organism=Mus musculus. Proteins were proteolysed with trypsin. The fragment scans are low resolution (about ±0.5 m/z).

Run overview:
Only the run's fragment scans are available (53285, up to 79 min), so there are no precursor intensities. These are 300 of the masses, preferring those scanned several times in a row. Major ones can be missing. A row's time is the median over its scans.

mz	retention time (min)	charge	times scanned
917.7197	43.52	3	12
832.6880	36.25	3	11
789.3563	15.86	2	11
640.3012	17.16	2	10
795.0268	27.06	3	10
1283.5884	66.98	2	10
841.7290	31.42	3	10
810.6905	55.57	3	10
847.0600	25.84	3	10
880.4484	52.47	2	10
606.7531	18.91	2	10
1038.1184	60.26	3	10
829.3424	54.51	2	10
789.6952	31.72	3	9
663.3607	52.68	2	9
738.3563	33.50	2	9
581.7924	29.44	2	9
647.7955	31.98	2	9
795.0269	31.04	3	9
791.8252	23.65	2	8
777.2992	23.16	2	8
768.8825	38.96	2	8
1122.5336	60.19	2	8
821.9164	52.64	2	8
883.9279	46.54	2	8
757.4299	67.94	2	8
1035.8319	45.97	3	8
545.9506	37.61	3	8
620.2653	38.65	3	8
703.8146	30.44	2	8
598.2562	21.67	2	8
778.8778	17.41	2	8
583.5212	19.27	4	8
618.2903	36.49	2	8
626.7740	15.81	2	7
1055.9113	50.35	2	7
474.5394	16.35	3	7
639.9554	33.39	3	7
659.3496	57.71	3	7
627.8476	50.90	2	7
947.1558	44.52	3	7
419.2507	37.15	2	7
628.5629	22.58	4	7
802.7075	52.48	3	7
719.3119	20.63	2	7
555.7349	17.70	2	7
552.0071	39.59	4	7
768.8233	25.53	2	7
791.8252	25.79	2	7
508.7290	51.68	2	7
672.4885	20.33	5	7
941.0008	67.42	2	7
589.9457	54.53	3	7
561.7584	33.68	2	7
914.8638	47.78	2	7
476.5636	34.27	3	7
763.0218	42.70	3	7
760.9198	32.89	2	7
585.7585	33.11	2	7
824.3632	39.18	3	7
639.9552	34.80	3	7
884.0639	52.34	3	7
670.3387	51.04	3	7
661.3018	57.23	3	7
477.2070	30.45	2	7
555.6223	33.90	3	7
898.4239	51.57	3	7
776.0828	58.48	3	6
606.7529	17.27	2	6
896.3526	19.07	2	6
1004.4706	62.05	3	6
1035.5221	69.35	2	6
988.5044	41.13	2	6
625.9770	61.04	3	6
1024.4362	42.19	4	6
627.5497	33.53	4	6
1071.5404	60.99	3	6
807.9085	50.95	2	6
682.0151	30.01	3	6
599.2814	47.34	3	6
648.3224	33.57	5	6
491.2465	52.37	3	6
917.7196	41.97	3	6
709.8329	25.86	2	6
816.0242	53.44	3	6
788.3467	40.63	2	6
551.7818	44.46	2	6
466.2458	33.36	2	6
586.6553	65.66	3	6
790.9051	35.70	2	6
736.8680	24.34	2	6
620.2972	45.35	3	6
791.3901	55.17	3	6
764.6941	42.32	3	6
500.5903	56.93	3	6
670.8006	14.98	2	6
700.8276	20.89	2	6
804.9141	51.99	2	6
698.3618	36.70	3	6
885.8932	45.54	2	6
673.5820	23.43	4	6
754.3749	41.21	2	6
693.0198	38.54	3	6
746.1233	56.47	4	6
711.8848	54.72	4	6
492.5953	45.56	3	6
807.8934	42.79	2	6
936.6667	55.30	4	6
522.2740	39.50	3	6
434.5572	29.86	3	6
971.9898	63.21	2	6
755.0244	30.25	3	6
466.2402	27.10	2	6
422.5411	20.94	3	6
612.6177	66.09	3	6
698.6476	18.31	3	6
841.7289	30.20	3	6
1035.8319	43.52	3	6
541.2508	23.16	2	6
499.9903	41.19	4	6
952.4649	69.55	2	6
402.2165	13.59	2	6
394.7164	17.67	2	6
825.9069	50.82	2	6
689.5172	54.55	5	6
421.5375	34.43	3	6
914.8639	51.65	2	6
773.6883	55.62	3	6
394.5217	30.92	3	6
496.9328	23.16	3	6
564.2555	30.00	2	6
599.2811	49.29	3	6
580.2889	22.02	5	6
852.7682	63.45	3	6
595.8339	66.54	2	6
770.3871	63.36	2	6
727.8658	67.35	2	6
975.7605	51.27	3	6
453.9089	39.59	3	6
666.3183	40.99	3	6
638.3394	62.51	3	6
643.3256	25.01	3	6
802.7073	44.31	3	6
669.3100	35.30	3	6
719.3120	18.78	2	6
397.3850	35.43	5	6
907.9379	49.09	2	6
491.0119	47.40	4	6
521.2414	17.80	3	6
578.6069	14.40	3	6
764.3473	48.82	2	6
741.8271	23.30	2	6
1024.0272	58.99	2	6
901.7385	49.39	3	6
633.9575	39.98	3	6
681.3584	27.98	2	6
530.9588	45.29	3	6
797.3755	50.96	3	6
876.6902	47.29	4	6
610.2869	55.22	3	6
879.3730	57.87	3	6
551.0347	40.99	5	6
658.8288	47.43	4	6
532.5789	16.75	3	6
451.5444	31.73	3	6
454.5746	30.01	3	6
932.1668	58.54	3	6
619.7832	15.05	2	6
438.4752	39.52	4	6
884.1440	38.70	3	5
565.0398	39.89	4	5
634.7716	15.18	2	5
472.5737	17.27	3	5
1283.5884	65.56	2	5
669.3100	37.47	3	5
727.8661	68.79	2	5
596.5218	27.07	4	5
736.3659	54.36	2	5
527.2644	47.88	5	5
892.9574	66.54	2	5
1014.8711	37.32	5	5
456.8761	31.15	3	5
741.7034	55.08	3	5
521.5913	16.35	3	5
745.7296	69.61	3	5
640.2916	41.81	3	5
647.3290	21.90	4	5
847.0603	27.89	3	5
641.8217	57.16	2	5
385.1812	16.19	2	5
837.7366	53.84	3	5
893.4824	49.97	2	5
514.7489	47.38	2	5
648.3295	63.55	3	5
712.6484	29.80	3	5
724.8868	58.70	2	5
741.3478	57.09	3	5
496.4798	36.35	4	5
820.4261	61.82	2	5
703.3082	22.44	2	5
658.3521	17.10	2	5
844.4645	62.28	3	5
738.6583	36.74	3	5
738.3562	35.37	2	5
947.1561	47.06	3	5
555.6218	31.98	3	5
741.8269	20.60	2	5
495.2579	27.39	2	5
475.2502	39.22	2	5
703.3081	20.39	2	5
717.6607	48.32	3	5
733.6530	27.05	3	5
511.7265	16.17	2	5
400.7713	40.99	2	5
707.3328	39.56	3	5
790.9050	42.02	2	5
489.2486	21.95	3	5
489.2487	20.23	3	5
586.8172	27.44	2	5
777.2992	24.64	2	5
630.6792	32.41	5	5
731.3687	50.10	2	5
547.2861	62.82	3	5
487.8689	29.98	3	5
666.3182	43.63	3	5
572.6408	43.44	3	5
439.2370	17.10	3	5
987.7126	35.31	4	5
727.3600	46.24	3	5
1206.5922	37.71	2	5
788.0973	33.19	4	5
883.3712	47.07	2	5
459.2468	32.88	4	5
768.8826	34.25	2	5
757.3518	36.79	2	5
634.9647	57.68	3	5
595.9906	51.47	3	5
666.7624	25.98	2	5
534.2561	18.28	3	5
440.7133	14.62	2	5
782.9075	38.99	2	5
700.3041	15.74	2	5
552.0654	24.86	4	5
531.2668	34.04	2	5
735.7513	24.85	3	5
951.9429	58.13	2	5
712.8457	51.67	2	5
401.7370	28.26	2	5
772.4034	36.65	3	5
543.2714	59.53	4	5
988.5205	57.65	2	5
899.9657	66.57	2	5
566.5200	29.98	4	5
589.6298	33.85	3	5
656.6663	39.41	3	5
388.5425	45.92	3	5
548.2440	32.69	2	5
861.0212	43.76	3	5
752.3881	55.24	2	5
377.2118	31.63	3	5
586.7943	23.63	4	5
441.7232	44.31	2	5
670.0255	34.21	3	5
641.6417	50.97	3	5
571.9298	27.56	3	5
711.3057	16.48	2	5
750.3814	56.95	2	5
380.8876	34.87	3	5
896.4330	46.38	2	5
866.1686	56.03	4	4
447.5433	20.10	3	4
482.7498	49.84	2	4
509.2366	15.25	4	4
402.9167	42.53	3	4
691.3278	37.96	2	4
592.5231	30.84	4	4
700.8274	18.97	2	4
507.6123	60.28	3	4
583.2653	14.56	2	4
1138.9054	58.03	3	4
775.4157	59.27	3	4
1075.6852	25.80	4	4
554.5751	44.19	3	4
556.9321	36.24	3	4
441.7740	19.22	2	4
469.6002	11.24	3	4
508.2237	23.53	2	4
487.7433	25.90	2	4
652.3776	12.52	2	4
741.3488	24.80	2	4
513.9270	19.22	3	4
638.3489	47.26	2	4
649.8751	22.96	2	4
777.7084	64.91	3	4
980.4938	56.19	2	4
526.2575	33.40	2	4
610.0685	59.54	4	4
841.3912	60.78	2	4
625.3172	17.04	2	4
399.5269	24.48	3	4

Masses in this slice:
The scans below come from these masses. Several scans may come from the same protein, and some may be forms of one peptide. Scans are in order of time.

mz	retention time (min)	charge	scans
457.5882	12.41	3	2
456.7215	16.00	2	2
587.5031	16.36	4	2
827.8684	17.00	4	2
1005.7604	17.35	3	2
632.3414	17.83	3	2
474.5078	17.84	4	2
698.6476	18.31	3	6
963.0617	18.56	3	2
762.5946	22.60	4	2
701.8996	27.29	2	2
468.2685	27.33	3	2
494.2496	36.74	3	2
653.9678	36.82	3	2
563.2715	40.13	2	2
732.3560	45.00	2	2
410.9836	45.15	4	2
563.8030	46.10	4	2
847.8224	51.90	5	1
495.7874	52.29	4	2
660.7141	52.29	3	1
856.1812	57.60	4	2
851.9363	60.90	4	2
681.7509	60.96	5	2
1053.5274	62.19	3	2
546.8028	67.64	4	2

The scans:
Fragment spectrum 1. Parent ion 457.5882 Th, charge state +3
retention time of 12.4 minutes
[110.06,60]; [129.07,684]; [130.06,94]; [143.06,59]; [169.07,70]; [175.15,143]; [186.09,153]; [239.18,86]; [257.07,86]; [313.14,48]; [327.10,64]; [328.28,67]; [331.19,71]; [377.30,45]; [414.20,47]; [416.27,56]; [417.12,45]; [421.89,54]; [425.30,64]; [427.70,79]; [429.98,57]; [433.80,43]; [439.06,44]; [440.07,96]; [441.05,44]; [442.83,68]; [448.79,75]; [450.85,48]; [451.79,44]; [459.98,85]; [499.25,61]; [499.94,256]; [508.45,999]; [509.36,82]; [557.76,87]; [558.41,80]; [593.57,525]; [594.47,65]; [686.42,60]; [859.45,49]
Candidate sequences:
- KQPVQETTAGRR	0.90
From: Vascular endothelial growth factor receptor 1 (Flt1, P35969)
Marked peaks:
- y1+, 175.15
- y8++, 459.98
- y10++, 557.76
- b2+, 257.07
- b2++, 129.07
- y2-H2O+, 313.14
- b2-H2O+, 239.18
- a4+, 425.30

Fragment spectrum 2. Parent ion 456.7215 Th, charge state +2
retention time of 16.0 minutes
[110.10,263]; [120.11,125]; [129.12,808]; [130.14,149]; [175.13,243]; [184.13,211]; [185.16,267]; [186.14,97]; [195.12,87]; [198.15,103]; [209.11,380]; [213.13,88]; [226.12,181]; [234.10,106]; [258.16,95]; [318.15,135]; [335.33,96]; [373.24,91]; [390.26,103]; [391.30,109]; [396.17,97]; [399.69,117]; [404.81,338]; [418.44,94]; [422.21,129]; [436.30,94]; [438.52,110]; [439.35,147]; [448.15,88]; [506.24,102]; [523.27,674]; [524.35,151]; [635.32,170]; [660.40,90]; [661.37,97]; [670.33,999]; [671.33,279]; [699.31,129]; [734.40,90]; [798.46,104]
Candidate sequences:
- NKFSTC[+57.0215]R	0.99
From: Cysteine-rich PDZ-binding protein (Cript, O70333)
Marked peaks:
- y1+, 175.13
- y2+, 335.33
- y3+, 436.30
- y4+, 523.27
- y5+, 670.33
- y6+, 798.46
- y6++, 399.69
- b3+, 390.26
- y2-NH3+, 318.15
- y4-NH3+, 506.24
- b2-NH3+, 226.12
- b3-NH3+, 373.24
- imm(F), 120.11
- y4+ 13C, 524.35
- y5+ 13C, 671.33

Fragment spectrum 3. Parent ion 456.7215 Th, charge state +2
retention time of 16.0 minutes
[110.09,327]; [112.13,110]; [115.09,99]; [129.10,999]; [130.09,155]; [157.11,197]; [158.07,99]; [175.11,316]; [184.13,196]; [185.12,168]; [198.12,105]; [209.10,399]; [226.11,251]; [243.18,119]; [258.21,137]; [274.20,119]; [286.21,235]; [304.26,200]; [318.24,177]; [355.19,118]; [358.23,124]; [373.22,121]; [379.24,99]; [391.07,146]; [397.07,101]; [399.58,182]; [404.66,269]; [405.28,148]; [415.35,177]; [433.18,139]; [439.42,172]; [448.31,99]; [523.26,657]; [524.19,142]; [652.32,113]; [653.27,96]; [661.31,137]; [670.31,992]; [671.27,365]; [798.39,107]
Same precursor as scan 2 and at about the same time. Recurring here: that scan's y1+, y4+, y5+ and y6+.
Candidate sequences:
- NKFSTC[+57.0215]R	0.98
From: Cysteine-rich PDZ-binding protein (Cript, O70333)
Marked peaks:
- y1+, 175.11
- y4+, 523.26
- y5+, 670.31
- y6+, 798.39
- b2+, 243.18
- y1-H2O+, 157.11
- y5-H2O+, 652.32
- b2-NH3+, 226.11
- b3-NH3+, 373.22
- y4+ 13C, 524.19
- y5+ 13C, 671.27

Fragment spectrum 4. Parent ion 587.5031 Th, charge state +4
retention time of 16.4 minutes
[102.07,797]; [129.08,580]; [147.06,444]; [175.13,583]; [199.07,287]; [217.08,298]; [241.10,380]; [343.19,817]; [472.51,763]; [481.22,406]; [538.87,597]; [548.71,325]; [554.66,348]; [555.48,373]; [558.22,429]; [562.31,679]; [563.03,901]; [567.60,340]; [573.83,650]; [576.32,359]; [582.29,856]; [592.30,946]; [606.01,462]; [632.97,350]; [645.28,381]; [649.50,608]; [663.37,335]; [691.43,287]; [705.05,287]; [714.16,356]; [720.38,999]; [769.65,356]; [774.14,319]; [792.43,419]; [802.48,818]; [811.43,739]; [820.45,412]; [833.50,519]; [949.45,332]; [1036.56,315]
Candidate sequences:
- KADSSSSEEESSSSEEEEASKK	0.99
From: Nucleolar and coiled-body phosphoprotein 1 (Nolc1, E9Q5C9)
Marked peaks:
- y1+, 147.06
- y4++, 217.08
- y5+, 562.31
- y6+, 691.43
- y7+, 820.45
- y8+, 949.45
- y9+, 1036.56
- y11++, 606.01
- y13++, 714.16
- b6+, 576.32
- b7+, 663.37
- b8+, 792.43
- y1-H2O+, 129.08
- y13-H2O++, 705.05
- y12++ or y18+++, 649.50

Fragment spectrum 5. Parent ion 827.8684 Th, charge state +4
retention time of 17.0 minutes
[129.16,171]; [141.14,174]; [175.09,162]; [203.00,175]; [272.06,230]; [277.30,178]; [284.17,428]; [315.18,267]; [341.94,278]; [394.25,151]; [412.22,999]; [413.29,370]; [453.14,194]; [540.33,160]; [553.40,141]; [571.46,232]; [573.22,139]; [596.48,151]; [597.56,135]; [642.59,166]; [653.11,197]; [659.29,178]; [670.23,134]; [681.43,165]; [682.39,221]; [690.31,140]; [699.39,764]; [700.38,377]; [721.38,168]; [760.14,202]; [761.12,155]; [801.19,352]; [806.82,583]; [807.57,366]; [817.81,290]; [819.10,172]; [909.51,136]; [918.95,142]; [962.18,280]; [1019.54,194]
Candidate sequences:
- KAAAQTQPADSSDDSSDDSDSSSEEEKKPPAK	0.90
From: Nucleolar and coiled-body phosphoprotein 1 (Nolc1, E9Q5C9)
Marked peaks:
- y3+, 315.18
- y4+, 412.22
- y5+, 540.33
- y14++, 760.14
- y18++, 962.18
- y19++, 1019.54
- b7+, 699.39
- y1-H2O+, 129.16
- y4-H2O+, 394.25
- b5-NH3+, 453.14
- b7-H2O+, 681.43
- b7-NH3+, 682.39
- y8-NH3+ or y17-H2O++, 909.51
- y4+ 13C, 413.29
- b7+ 13C, 700.38

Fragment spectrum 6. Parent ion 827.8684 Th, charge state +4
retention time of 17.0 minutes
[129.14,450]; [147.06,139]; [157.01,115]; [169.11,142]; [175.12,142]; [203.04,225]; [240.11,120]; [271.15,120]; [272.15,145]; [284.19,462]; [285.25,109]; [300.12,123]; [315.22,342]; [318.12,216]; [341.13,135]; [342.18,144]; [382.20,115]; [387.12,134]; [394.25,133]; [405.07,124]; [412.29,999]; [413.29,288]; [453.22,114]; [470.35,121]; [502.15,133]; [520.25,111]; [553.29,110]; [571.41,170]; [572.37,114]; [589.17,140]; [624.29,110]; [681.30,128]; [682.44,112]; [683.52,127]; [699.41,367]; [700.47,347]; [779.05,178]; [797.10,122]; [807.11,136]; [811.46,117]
The same precursor as scan 5 and at about the same time. Recurring here: scan 5's b7+, y3+ and y4+.
Candidate sequences:
- KAAAQTQPADSSDDSSDDSDSSSEEEKKPPAK	0.90
From: Nucleolar and coiled-body phosphoprotein 1 (Nolc1, E9Q5C9)
Marked peaks:
- y1+, 147.06
- y3+, 315.22
- y4+, 412.29
- b3+, 271.15
- b4+, 342.18
- b5+, 470.35
- b6+, 571.41
- b7+, 699.41
- y1-H2O+, 129.14
- y4-H2O+, 394.25
- b5-NH3+, 453.22
- b6-H2O+, 553.29
- b7-H2O+, 681.30
- y4+ 13C, 413.29

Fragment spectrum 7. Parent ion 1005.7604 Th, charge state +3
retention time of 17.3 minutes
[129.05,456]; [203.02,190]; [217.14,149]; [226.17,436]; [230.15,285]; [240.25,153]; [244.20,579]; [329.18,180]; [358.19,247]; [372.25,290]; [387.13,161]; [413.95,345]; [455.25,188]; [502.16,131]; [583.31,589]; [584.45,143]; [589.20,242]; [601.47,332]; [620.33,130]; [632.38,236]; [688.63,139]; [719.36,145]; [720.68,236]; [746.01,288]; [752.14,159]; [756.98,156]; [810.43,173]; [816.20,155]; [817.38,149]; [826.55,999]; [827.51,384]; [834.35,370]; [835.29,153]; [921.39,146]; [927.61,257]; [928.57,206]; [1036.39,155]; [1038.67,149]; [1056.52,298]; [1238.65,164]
Candidate sequences:
- KAESSESDSDSDSDSSSEEETPQTQKPK	0.99
From: Nucleolar and coiled-body phosphoprotein 1 (Nolc1, E9Q5C9)
Marked peaks:
- y2+, 244.20
- y3+, 372.25
- y5+, 601.47
- y7+, 826.55
- y7++, 413.95
- y8+, 927.61
- y9+, 1056.52
- b3+, 329.18
- b6+, 632.38
- b7+, 719.36
- b8+, 834.35
- b9+, 921.39
- b12+, 1238.65
- b14++, 720.68
- y2-H2O+, 226.17
- y9-H2O+, 1038.67
- y7+ 13C, 827.51
- b8+ 13C, 835.29

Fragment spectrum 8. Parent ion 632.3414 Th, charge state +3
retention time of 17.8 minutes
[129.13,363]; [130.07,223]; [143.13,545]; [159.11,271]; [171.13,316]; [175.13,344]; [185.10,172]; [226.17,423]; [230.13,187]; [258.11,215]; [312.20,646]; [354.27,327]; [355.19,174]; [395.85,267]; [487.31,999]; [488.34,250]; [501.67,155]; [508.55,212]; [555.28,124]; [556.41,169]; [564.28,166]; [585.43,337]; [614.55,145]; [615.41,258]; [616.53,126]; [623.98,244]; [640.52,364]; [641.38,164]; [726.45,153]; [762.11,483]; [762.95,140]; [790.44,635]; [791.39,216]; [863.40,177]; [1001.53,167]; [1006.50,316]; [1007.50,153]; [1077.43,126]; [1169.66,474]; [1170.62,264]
Candidate sequences:
- AVTTPKQPAGSNQKPQSR	0.90
From: Nucleolar and coiled-body phosphoprotein 1 (Nolc1, E9Q5C9)
Marked peaks:
- y1+, 175.13
- y4+, 487.31
- y5+, 615.41
- y9+, 1001.53
- y9++, 501.67
- y11+, 1169.66
- y11++, 585.43
- y14++, 762.11
- y14+++, 508.55
- y16++, 863.40
- b2+, 171.13
- b7+, 726.45
- a2+, 143.13
- y12-H2O++ or b13++, 640.52
- y4+ 13C, 488.34
- y5+ 13C, 616.53
- y11+ 13C, 1170.62

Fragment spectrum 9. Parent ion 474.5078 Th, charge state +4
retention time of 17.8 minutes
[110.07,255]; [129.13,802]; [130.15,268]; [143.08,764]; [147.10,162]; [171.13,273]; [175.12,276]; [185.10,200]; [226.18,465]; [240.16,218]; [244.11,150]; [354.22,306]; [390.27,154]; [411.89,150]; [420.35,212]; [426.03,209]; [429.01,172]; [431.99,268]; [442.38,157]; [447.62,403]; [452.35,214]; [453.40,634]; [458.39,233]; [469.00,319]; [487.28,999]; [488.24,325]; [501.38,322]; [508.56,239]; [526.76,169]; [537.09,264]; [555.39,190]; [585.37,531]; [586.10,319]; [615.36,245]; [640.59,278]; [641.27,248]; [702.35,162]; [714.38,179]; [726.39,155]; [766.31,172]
The same neutral mass as scan 8, in a different charge state and at about the same time. The peaks in common include scan 8's b2+, b7+, y1+, y4+, y5+, y9++, y11++ and y14+++.
Candidate sequences:
- AVTTPKQPAGSNQKPQSR	0.99
From: Nucleolar and coiled-body phosphoprotein 1 (Nolc1, E9Q5C9)
Marked peaks:
- y1+, 175.12
- y3+, 390.27
- y4+, 487.28
- y5+, 615.36
- y9++, 501.38
- y10++, 537.09
- y11++, 585.37
- y14+++, 508.56
- b2+, 171.13
- b7+, 726.39
- b9++, 447.62
- b5-H2O+, 452.35
- a2+, 143.08
- y4+ 13C, 488.24

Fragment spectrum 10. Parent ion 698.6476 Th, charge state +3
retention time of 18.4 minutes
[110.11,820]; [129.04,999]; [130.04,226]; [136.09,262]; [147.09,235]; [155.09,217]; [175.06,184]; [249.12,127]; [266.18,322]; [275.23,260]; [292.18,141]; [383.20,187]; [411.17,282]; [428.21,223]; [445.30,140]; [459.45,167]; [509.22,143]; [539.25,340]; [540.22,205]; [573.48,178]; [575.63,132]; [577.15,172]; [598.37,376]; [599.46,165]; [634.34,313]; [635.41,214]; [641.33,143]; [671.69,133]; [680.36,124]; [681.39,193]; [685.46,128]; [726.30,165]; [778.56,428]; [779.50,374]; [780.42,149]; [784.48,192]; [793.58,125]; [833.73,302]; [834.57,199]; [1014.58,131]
Candidate sequences:
- SSVHQPGSHYC[+57.0215]QGC[+57.0215]AYKK	0.99
From: Cysteine-rich PDZ-binding protein (Cript, O70333)
Marked peaks:
- y1+, 147.09
- y2+, 275.23
- y4+, 509.22
- y6+, 726.30
- y8+, 1014.58
- y13++, 778.56
- b2+, 175.06
- b4+, 411.17
- b5+, 539.25
- b9++, 459.45
- b14++, 793.58
- y1-H2O+, 129.04
- b14-H2O++, 784.48
- a4+, 383.20
- imm(H), 110.11
- imm(Y), 136.09

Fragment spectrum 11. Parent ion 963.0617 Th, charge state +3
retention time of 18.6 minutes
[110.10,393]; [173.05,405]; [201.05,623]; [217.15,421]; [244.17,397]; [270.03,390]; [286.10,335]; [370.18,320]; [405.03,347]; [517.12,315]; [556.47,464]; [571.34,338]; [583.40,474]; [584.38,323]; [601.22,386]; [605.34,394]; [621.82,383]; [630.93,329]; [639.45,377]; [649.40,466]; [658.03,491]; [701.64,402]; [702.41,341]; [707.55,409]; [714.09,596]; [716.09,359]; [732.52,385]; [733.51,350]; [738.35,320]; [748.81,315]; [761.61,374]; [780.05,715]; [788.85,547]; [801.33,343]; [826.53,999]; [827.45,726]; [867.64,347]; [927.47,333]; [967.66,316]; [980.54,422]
Compared with scan 7, this peptide measures about 128.10 Da lighter. The peaks in common include scan 7's y2+, y5+, y7+ and y8+. Moved by the same mass: that scan's b3+ to 201.05 (b2+ here).
Candidate sequences:
- AESSESDSDSDSDSSSEEETPQTQKPK	0.90
From: Nucleolar and coiled-body phosphoprotein 1 (Nolc1, E9Q5C9)
Marked peaks:
- y2+, 244.17
- y5+, 601.22
- y7+, 826.53
- y8+, 927.47
- y14++, 788.85
- y24+++, 867.64
- b2+, 201.05
- a2+, 173.05

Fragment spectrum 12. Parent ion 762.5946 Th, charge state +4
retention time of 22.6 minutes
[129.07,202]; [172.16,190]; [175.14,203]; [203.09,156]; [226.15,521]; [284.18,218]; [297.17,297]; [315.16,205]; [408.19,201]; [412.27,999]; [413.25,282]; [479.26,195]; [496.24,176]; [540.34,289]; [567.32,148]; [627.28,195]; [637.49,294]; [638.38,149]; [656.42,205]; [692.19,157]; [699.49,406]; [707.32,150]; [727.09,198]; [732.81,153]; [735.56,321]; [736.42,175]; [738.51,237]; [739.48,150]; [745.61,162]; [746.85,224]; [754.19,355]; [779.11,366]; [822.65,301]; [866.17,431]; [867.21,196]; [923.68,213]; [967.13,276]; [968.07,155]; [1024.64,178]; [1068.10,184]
Candidate sequences:
- QAPQAAGDSSSDSDSSSSEEEEKTPKPPAK	0.99
From: Nucleolar and coiled-body phosphoprotein 1 (Nolc1, E9Q5C9)
Marked peaks:
- y3+, 315.16
- y4+, 412.27
- y5+, 540.34
- y6+, 637.49
- y7+, 738.51
- y11++, 627.28
- y13++, 735.56
- y14++, 779.11
- y15++, 822.65
- y16++, 866.17
- y17++, 923.68
- y18++, 967.13
- y19++, 1024.64
- y20++, 1068.10
- b3+, 297.17
- b5+, 496.24
- b6+, 567.32
- b6++, 284.18
- y1-H2O+, 129.07
- b4-NH3+, 408.19
- b5-NH3+, 479.26
- a2+, 172.16
- y4+ 13C, 413.25
- y6+ 13C, 638.38

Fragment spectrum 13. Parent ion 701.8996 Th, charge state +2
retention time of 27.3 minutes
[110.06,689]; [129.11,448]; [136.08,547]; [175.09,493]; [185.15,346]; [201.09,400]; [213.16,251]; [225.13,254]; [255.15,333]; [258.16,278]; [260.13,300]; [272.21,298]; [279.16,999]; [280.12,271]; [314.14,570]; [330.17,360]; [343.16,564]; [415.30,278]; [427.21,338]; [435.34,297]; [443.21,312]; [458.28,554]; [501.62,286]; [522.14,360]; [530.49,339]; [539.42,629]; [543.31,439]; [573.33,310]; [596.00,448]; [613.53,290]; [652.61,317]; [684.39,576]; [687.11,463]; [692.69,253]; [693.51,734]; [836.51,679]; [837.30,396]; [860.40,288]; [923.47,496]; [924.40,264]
Candidate sequences:
- VLLHSPGRPSSPR	0.99
From: PDZ and LIM domain protein 2 (Pdlim2, Q8R1G6)
Marked peaks:
- y1+, 175.09
- y2+, 272.21
- y5+, 543.31
- y8++, 427.21
- y10++, 539.42
- y11++, 596.00
- y12++, 652.61
- b2+, 213.16
- b8+, 860.40
- a2+, 185.15
- a4+, 435.34
- precursor-H2O++, 692.69
- imm(H), 110.06

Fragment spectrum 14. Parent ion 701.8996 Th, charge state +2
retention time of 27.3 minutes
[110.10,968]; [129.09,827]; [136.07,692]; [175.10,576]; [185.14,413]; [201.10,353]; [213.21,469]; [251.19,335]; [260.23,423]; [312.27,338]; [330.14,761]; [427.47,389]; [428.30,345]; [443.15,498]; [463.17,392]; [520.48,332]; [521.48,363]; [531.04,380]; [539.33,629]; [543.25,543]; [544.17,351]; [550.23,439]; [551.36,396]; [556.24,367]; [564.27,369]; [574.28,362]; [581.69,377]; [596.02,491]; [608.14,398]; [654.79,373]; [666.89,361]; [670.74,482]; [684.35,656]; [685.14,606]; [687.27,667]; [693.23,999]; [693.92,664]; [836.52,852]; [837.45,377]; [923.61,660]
Same precursor as scan 13 and at about the same time. The peaks in common include scan 13's b2+, y1+, y5+, y8++, y10++ and y11++.
Candidate sequences:
- VLLHSPGRPSSPR	0.99
From: PDZ and LIM domain protein 2 (Pdlim2, Q8R1G6)
Marked peaks:
- y1+, 175.10
- y5+, 543.25
- y8++, 427.47
- y10++, 539.33
- y11++, 596.02
- b2+, 213.21
- b4+, 463.17
- b5+, 550.23
- a2+, 185.14
- precursor-H2O++, 693.23
- imm(H), 110.10

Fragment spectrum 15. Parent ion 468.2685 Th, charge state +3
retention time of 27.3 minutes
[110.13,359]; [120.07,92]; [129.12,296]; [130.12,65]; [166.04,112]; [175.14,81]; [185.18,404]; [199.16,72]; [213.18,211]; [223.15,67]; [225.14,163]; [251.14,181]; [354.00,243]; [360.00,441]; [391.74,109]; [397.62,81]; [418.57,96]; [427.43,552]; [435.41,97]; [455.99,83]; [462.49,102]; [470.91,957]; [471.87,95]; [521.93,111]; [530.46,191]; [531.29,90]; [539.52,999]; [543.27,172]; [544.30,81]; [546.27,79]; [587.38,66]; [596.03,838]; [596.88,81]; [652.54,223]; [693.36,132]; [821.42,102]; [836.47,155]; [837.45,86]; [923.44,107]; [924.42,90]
The same neutral mass as scan 13, in a different charge state and at about the same time. Recurring here: scan 13's b2+, y1+, y5+, y8++, y10++, y11++ and y12++.
Candidate sequences:
- VLLHSPGRPSSPR	0.99
From: PDZ and LIM domain protein 2 (Pdlim2, Q8R1G6)
Marked peaks:
- y1+, 175.14
- y5+, 543.27
- y8++, 427.43
- y9++, 470.91
- y10++, 539.52
- y10+++, 360.00
- y11++, 596.03
- y11+++, 397.62
- y12++, 652.54
- b2+, 213.18
- y8-NH3+, 836.47
- y9-NH3+, 923.44
- y10-H2O++, 530.46
- a2+, 185.18
- y12+++ or a4+, 435.41
- imm(H), 110.13
- y5+ 13C, 544.30
- y8-NH3+ 13C, 837.45

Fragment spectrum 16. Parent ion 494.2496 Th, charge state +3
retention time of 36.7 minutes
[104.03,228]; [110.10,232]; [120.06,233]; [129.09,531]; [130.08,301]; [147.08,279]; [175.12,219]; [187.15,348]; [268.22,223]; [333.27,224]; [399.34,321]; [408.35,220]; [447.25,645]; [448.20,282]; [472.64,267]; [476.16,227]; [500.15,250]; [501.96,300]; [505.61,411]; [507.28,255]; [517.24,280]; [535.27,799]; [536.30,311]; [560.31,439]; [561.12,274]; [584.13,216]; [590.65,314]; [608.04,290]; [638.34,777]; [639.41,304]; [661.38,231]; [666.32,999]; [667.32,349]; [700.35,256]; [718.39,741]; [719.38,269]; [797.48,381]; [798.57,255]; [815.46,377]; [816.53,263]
Candidate sequences:
- QRYSMPGTLNSRA	0.99
From: PDZ and LIM domain protein 2 (Pdlim2, Q8R1G6)
Marked peaks:
- y3+, 333.27
- y4+, 447.25
- y5+, 560.31
- y6+, 661.38
- y7+, 718.39
- y8+, 815.46
- y8++, 408.35
- b4+, 535.27
- b5+, 666.32
- y7-H2O+, 700.35
- a4+, 507.28
- b4++ or b2-NH3+, 268.22
- y10++ or b4-H2O+, 517.24
- imm(M), 104.03
- b4+ 13C, 536.30
- b5+ 13C, 667.32
- y7+ 13C, 719.38

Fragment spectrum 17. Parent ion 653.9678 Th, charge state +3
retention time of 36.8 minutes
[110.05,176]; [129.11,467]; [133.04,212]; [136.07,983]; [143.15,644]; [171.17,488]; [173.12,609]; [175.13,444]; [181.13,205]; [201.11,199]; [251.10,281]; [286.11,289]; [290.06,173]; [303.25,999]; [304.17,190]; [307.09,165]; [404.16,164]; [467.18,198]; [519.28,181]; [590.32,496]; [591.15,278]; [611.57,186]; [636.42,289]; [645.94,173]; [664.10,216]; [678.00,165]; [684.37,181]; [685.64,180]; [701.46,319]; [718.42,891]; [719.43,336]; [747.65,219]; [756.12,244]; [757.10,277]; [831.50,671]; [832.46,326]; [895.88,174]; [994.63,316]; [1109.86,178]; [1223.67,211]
Candidate sequences:
- VADYC[+57.0215]ENNYIQATDKR	0.99
From: Abl interactor 1 (Abi1, Q8CBW3)
Marked peaks:
- y1+, 175.13
- y2+, 303.25
- y4+, 519.28
- y5+, 590.32
- y6+, 718.42
- y7+, 831.50
- y8+, 994.63
- y14++, 895.88
- b2+, 171.17
- b3+, 286.11
- b11++, 685.64
- a2+, 143.15
- imm(Y), 136.07
- y6+ 13C, 719.43
- y7+ 13C, 832.46

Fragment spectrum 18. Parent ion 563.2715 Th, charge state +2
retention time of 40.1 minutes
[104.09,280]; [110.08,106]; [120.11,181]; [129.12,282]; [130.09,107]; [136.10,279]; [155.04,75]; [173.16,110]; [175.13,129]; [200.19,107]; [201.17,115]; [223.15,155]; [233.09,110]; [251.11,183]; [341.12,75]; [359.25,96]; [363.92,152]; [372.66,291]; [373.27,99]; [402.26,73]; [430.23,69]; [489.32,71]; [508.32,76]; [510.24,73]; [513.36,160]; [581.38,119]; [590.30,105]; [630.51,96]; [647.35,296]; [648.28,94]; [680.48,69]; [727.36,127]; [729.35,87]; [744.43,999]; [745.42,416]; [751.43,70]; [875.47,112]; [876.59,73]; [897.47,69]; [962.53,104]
Candidate sequences:
- YSMPGTLNSR	0.99
From: PDZ and LIM domain protein 2 (Pdlim2, Q8R1G6)
Marked peaks:
- y1+, 175.13
- y4+, 489.32
- y5+, 590.30
- y6+, 647.35
- y7+, 744.43
- y7++, 372.66
- y8+, 875.47
- y9+, 962.53
- b2+, 251.11
- y3-NH3+, 359.25
- y7-NH3+, 727.36
- b2-H2O+, 233.09
- a2+, 223.15
- a5+, 508.32
- imm(M), 104.09
- y6+ 13C, 648.28
- y7+ 13C, 745.42
- y8+ 13C, 876.59

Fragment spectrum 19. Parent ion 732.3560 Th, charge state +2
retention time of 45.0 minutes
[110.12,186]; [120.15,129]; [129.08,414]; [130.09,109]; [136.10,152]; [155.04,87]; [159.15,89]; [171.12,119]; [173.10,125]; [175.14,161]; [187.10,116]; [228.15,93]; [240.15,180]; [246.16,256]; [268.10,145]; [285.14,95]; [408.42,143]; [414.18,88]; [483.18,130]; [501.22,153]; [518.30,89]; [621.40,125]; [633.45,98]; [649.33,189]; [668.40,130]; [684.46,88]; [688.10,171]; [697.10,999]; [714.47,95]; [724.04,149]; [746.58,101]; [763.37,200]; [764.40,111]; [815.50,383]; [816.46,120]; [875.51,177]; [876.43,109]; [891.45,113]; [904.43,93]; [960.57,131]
Relative to scan 16, this peptide measures about 17.03 Da lighter. The peaks in common include scan 16's y8+ and y8++. Shifted by that mass: scan 16's b4+ to 518.30, b5+ to 649.33.
Candidate sequences:
- [-17.0265]-QRYSMPGTLNSRA	0.99
From: PDZ and LIM domain protein 2 (Pdlim2, Q8R1G6)
Marked peaks:
- y2+, 246.16
- y8+, 815.50
- y8++, 408.42
- b2+, 268.10
- b4+, 518.30
- b5+, 649.33
- b8+, 904.43
- b12++, 688.10
- y2-H2O+, 228.15
- b3-NH3+, 414.18
- b4-NH3+, 501.22
- a2+, 240.15
- a5+, 621.40
- imm(Y), 136.10
- y8+ 13C, 816.46

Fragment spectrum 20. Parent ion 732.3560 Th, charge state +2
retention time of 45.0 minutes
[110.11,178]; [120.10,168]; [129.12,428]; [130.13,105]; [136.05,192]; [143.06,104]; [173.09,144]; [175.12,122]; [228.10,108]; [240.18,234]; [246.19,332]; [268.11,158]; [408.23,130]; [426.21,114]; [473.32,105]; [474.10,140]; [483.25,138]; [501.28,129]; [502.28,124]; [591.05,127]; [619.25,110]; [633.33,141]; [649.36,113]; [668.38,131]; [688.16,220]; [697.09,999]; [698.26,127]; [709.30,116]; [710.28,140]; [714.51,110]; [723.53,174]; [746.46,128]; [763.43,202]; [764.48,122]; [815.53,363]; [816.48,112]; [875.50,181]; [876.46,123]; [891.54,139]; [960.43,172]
Same precursor as scan 19 and at about the same time. The peaks in common include that scan's b2+, b5+, y2+, y8+ and y8++.
Candidate sequences:
- [-17.0265]-QRYSMPGTLNSRA	0.98
From: PDZ and LIM domain protein 2 (Pdlim2, Q8R1G6)
Marked peaks:
- y2+, 246.19
- y8+, 815.53
- y8++, 408.23
- y9++, 474.10
- b2+, 268.11
- b5+, 649.36
- b6+, 746.46
- b4-NH3+, 501.28
- a2+, 240.18
- precursor-H2O++, 723.53
- imm(Y), 136.05
- y8+ 13C, 816.48

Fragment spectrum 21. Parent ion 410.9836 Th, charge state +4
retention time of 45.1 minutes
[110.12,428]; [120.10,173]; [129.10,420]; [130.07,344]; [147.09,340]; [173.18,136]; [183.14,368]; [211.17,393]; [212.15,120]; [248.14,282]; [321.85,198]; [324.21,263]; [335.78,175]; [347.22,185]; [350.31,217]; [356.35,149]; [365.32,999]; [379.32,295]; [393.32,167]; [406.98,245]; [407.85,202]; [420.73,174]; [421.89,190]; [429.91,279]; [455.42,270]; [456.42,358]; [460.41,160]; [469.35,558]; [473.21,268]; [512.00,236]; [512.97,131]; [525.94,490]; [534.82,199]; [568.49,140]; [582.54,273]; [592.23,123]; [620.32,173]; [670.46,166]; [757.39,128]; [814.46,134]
Candidate sequences:
- ISGGRDFHTPIIVTK	0.90
From: PDZ and LIM domain protein 2 (Pdlim2, Q8R1G6)
Marked peaks:
- y1+, 147.09
- y2+, 248.14
- y3+, 347.22
- y4+, 460.41
- y6+, 670.46
- y6++, 335.78
- b10++, 534.82
- y1-H2O+, 129.10
- b2-H2O+, 183.14
- b10-H2O++, 525.94
- b11-H2O++, 582.54
- a2+, 173.18
- imm(H), 110.12
- imm(F), 120.10

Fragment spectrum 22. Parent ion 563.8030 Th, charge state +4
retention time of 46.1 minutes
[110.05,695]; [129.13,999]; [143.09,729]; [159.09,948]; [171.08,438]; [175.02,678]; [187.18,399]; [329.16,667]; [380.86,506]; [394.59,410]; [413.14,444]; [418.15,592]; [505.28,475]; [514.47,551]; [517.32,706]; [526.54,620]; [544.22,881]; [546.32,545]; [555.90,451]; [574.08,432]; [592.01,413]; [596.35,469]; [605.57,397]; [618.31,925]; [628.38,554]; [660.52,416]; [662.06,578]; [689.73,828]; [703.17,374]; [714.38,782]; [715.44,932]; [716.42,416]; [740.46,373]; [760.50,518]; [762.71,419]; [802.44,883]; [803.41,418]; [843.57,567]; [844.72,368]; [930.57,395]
Candidate sequences:
- SVSRNPFANVHLKPTVTNDR	0.90
From: BAR/IMD domain-containing adapter protein 2 (Baiap2, Q8BKX1)
Marked peaks:
- y1+, 175.02
- y4+, 505.28
- y7+, 802.44
- y8+, 930.57
- y17+++, 660.52
- b2+, 187.18
- b5+, 544.22
- b11++, 605.57
- b12++, 662.06
- a2+, 159.09
- imm(H), 110.05
- y7+ 13C, 803.41

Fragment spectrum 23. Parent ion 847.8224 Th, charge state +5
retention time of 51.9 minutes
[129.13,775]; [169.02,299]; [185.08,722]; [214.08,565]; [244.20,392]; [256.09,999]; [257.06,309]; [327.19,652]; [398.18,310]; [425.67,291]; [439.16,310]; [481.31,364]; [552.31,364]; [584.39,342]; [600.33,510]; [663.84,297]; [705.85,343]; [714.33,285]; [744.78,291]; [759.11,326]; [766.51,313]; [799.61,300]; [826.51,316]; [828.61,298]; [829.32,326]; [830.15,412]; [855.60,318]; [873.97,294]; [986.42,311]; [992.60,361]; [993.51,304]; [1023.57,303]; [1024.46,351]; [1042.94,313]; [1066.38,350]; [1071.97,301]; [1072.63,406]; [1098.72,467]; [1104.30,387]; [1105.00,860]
Candidate sequences: unknown

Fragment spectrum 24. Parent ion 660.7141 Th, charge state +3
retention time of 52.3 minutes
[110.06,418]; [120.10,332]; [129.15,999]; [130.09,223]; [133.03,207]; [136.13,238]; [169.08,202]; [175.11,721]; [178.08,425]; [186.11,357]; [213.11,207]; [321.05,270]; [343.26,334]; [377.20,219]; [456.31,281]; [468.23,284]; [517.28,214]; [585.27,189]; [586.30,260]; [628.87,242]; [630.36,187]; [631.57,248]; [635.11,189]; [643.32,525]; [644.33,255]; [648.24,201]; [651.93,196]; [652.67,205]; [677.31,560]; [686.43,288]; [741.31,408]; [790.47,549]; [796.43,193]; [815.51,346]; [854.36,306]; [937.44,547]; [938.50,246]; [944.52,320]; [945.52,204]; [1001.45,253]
Candidate sequences:
- GKLHVLLFKEETEIPAR	0.99
From: Caveolae-associated protein 3 (Cavin3, Q91VJ2)
Marked peaks:
- y1+, 175.11
- y3+, 343.26
- y4+, 456.31
- y5+, 585.27
- y6+, 686.43
- y7+, 815.51
- y8+, 944.52
- b2+, 186.11
- b11++, 648.24
- b2-NH3+, 169.08
- b5-H2O+, 517.28
- b6-H2O+, 630.36
- imm(H), 110.06
- imm(F), 120.10
- y8+ 13C, 945.52

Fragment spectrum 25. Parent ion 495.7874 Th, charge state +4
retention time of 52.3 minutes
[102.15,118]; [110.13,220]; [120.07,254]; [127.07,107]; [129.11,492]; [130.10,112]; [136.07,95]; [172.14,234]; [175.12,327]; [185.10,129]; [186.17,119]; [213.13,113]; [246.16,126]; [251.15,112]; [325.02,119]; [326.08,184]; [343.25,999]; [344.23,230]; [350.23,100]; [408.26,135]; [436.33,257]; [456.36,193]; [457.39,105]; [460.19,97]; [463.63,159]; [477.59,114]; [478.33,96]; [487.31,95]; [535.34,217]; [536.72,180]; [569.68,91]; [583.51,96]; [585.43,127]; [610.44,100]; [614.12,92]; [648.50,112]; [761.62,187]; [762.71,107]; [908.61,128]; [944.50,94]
The same neutral mass as scan 24, at another charge and at about the same time. Shared peaks include scan 24's y1+, y3+, y4+, y5+ and y8+.
Candidate sequences:
- GKLHVLLFKEETEIPAR	0.99
From: Caveolae-associated protein 3 (Cavin3, Q91VJ2)
Marked peaks:
- y1+, 175.12
- y2+, 246.16
- y3+, 343.25
- y3++, 172.14
- y4+, 456.36
- y5+, 585.43
- y8+, 944.50
- y9++, 536.72
- y10++, 610.44
- b4+, 436.33
- b5+, 535.34
- b6+, 648.50
- b6++, 325.02
- b7+, 761.62
- b8+, 908.61
- b10++, 583.51
- y7++ or a4+, 408.26
- imm(H), 110.13
- imm(F), 120.07
- b7+ 13C, 762.71

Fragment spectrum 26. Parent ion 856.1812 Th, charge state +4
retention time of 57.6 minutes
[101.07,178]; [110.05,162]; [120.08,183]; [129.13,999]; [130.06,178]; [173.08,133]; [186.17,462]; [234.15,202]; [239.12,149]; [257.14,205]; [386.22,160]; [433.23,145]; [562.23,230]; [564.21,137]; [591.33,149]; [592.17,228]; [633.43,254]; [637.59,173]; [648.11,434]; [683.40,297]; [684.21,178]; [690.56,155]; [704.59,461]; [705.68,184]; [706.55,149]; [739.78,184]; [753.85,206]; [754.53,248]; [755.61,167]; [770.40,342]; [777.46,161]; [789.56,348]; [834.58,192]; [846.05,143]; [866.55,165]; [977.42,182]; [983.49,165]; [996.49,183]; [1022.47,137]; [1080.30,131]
Candidate sequences:
- GKAEAADLRPGDIIVAIN[+0.9840]GQSAENM[+15.9949]LHAEAQSK	0.65
- GKAEAADLRPGDIIVAINGQSAEN[+0.9840]M[+15.9949]LHAEAQSK	0.20
- anything else	0.15
The site of the modification is ambiguous.
From: PDZ and LIM domain protein 2 (Pdlim2, Q8R1G6)
Marked peaks (top candidate):
- y2+, 234.15
- y4+, 433.23
- y5+, 562.23
- y6+, 633.43
- y7+, 770.40
- y11++, 637.59
- y16++, 866.55
- b2+, 186.17
- b3+, 257.14
- b4+, 386.22
- b12++, 591.33
- b13++, 648.11
- b14++, 704.59
- b15++, 753.85
- b16++, 789.56
- b17++, 846.05
- b20++, 996.49
- b3-H2O+, 239.12
- y1-H2O+ or b3++, 129.13
- imm(H), 110.05

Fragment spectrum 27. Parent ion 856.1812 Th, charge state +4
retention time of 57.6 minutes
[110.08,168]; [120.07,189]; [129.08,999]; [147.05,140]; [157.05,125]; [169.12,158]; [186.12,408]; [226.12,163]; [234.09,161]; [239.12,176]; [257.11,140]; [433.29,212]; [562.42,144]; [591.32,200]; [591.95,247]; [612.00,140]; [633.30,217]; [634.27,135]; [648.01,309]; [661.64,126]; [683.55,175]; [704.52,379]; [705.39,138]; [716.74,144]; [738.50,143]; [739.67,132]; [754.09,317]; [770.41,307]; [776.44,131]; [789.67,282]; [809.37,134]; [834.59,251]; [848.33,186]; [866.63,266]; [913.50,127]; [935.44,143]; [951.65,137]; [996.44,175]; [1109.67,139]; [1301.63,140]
Candidate sequences:
- GKAEAADLRPGDIIVAINGQSAEN[+0.9840]M[+15.9949]LHAEAQSK	0.55
- GKAEAADLRPGDIIVAIN[+0.9840]GQSAENM[+15.9949]LHAEAQSK	0.35
- GKAEAADLRPGDIIVAINGQ[+0.9840]SAENM[+15.9949]LHAEAQSK	0.05
The site of the modification is ambiguous.
From: PDZ and LIM domain protein 2 (Pdlim2, Q8R1G6)
Marked peaks (top candidate):
- y1+, 147.05
- y2+, 234.09
- y4+, 433.29
- y5+, 562.42
- y6+, 633.30
- y7+, 770.41
- y15++, 809.37
- y16++, 866.63
- b2+, 186.12
- b3+, 257.11
- b12++, 591.32
- b13++, 648.01
- b14++, 704.52
- b15++, 754.09
- b16++, 789.67
- b2-NH3+, 169.12
- b3-H2O+, 239.12
- y1-H2O+ or b3++, 129.08
- b22+++ or y13++, 716.74
- imm(H), 110.08

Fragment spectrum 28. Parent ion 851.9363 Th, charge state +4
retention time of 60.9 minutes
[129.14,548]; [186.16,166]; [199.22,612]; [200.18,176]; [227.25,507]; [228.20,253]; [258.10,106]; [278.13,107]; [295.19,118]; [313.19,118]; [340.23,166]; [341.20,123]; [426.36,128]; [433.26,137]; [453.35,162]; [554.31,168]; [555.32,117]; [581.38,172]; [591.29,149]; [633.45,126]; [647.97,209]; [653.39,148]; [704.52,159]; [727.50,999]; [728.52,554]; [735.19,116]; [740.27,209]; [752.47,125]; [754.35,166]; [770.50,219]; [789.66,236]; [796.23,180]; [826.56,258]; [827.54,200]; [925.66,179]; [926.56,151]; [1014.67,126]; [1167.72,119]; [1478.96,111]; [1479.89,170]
Candidate sequences:
- GKAEAADLRPGDIIVAINGQSAENMLHAEAQSK	0.90
From: PDZ and LIM domain protein 2 (Pdlim2, Q8R1G6)
Marked peaks:
- y4+, 433.26
- y6+, 633.45
- y7+, 770.50
- y9+, 1014.67
- b2+, 186.16
- b12++, 591.29
- b13++, 647.97
- b16++, 789.66
- y7-H2O+, 752.47
- y1-H2O+ or b3++, 129.14
- b14++ or y20+++, 704.52

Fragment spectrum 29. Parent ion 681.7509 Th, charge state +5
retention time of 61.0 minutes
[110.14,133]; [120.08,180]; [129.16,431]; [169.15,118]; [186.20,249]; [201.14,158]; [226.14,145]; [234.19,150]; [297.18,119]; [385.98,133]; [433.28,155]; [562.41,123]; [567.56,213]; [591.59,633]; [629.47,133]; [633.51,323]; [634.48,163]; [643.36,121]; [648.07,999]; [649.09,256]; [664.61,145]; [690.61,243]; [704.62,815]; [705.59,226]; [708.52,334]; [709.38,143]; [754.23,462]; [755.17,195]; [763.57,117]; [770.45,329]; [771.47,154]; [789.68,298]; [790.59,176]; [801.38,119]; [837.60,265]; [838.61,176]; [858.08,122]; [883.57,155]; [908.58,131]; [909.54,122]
Same neutral mass as scan 28, at another charge and at about the same time. Shared peaks include scan 28's b2+, b12++, b13++, b16++, y4+, y6+ and y7+.
Candidate sequences:
- GKAEAADLRPGDIIVAINGQSAENMLHAEAQSK	0.99
From: PDZ and LIM domain protein 2 (Pdlim2, Q8R1G6)
Marked peaks:
- y2+, 234.19
- y4+, 433.28
- y5+, 562.41
- y6+, 633.51
- y7+, 770.45
- y7++, 385.98
- y8+, 883.57
- y11++, 629.47
- y13++, 708.52
- y16++, 858.08
- b2+, 186.20
- b7+, 643.36
- b12++, 591.59
- b13++, 648.07
- b15++, 754.23
- b16++, 789.68
- b2-NH3+, 169.15
- y1-H2O+ or b3++, 129.16
- b14++ or y20+++, 704.62
- imm(H), 110.14
- y6+ 13C, 634.48
- y7+ 13C, 771.47

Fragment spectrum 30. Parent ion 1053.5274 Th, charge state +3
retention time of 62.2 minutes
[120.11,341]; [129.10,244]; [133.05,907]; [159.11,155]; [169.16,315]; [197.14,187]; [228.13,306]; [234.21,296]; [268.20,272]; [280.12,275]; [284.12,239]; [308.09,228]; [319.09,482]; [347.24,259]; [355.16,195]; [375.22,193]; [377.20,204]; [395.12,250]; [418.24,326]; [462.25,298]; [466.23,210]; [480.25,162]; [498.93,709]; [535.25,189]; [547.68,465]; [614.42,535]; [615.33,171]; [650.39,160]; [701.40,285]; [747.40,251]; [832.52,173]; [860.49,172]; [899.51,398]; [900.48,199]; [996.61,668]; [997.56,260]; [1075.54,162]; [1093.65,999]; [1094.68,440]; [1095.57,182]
Candidate sequences:
- SAC[+57.0215]FSPVSLSPRPC[+57.0215]SPFSTPPPTSPVALSK	0.90
From: PDZ and LIM domain protein 2 (Pdlim2, Q8R1G6)
Marked peaks:
- y2+, 234.21
- y3+, 347.24
- y4+, 418.24
- y6+, 614.42
- y7+, 701.40
- y9+, 899.51
- y10+, 996.61
- y10++, 498.93
- y11+, 1093.65
- b2+, 159.11
- b3+, 319.09
- b4+, 466.23
- b6+, 650.39
- b7++, 375.22
- y1-H2O+, 129.10
- y11-H2O+, 1075.54
- b5-H2O+, 535.25
- imm(F), 120.11
- y6+ 13C, 615.33
- y9+ 13C, 900.48
- y10+ 13C, 997.56
- y11+ 13C, 1094.68

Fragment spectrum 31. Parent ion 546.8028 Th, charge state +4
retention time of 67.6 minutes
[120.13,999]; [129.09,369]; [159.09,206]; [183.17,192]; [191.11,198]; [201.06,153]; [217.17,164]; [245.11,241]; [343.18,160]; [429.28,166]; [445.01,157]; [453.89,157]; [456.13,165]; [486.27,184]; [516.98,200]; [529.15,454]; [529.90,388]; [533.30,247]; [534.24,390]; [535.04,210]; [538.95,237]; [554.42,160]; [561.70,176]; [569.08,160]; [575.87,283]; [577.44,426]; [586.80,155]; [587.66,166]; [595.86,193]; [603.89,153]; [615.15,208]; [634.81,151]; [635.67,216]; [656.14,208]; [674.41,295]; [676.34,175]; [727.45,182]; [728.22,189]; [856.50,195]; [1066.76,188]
Candidate sequences:
- FALDKVPFLSPLEGHIC[+57.0215]LK	0.90
From: Anillin (Anln, Q8K298)
Marked peaks:
- y4+, 533.30
- y6+, 727.45
- y7+, 856.50
- y9+, 1066.76
- y9++, 534.24
- y10++, 577.44
- b6+, 674.41
- y1-H2O+, 129.09
- b2-H2O+, 201.06
- b4-H2O+, 429.28
- a2+, 191.11
- b12-H2O++ or y17+++, 656.14
- imm(F), 120.13

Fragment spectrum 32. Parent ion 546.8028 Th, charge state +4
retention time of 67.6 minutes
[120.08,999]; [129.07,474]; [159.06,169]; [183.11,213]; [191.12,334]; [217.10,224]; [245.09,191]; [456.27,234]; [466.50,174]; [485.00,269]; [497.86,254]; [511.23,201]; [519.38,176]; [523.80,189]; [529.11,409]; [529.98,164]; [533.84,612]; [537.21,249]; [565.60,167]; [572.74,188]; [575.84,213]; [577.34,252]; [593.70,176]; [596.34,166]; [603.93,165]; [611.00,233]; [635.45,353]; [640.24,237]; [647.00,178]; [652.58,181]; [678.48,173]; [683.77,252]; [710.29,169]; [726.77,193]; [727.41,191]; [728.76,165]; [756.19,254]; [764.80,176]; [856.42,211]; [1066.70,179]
The same precursor as scan 31 and at about the same time. The peaks in common include that scan's y6+, y7+, y9+, y9++ and y10++.
Candidate sequences:
- FALDKVPFLSPLEGHIC[+57.0215]LK	0.90
From: Anillin (Anln, Q8K298)
Marked peaks:
- y6+, 727.41
- y7+, 856.42
- y9+, 1066.70
- y9++, 533.84
- y10++, 577.34
- y13++, 756.19
- y1-H2O+, 129.07
- y6-NH3+, 710.29
- a2+, 191.12
- imm(F), 120.08

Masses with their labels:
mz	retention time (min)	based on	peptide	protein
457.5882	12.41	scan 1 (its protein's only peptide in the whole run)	KQPVQETTAGRR	Flt1 (rests on one peptide)
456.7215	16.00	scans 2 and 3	NKFSTC[+57.0215]R	Cript
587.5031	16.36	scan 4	KADSSSSEEESSSSEEEEASKK	Nolc1
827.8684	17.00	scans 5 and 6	KAAAQTQPADSSDDSSDDSDSSSEEEKKPPAK	Nolc1
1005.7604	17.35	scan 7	KAESSESDSDSDSDSSSEEETPQTQKPK	Nolc1
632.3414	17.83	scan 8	AVTTPKQPAGSNQKPQSR	Nolc1
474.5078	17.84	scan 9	AVTTPKQPAGSNQKPQSR	Nolc1
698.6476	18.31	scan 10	SSVHQPGSHYC[+57.0215]QGC[+57.0215]AYKK	Cript
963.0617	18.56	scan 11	AESSESDSDSDSDSSSEEETPQTQKPK	Nolc1
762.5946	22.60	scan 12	QAPQAAGDSSSDSDSSSSEEEEKTPKPPAK	Nolc1
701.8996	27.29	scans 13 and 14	VLLHSPGRPSSPR	Pdlim2
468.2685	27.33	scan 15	VLLHSPGRPSSPR	Pdlim2
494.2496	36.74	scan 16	QRYSMPGTLNSRA	Pdlim2
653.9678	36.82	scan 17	VADYC[+57.0215]ENNYIQATDKR	Abi1
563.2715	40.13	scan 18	YSMPGTLNSR	Pdlim2
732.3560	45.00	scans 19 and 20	[-17.0265]-QRYSMPGTLNSRA	Pdlim2
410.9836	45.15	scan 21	ISGGRDFHTPIIVTK	Pdlim2
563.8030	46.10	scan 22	SVSRNPFANVHLKPTVTNDR	Baiap2
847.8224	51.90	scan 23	unassigned	-
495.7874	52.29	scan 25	GKLHVLLFKEETEIPAR	Cavin3
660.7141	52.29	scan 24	GKLHVLLFKEETEIPAR	Cavin3
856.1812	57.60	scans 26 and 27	GKAEAADLRPGDIIVAIN[+0.9840]GQSAENM[+15.9949]LHAEAQSK (site uncertain)	Pdlim2
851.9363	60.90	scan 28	GKAEAADLRPGDIIVAINGQSAENMLHAEAQSK	Pdlim2
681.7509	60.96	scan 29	GKAEAADLRPGDIIVAINGQSAENMLHAEAQSK	Pdlim2
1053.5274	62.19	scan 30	SAC[+57.0215]FSPVSLSPRPC[+57.0215]SPFSTPPPTSPVALSK	Pdlim2
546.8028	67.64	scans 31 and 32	FALDKVPFLSPLEGHIC[+57.0215]LK	Anln

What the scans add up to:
- Scans 2, 3 and 10: 2 peptides of Cysteine-rich PDZ-binding protein (Cript, O70333). These scans cover residues 53-59 and 63-80 of its 101 residues.
- Scans 4, 5, 6, 7, 8, 9, 11 and 12: 6 peptides of Nucleolar and coiled-body phosphoprotein 1 (Nolc1, E9Q5C9). These scans cover residues 168-195, 320-351, 408-447 and 465-494 of its 702 residues.
- Scans 13, 14, 15, 16, 18, 19, 20, 21, 26, 27, 28, 29 and 30: 6 peptides of PDZ and LIM domain protein 2 (Pdlim2, Q8R1G6). These scans cover residues 17-31, 36-68, 120-149, 195-207 and 337-349 of its 349 residues.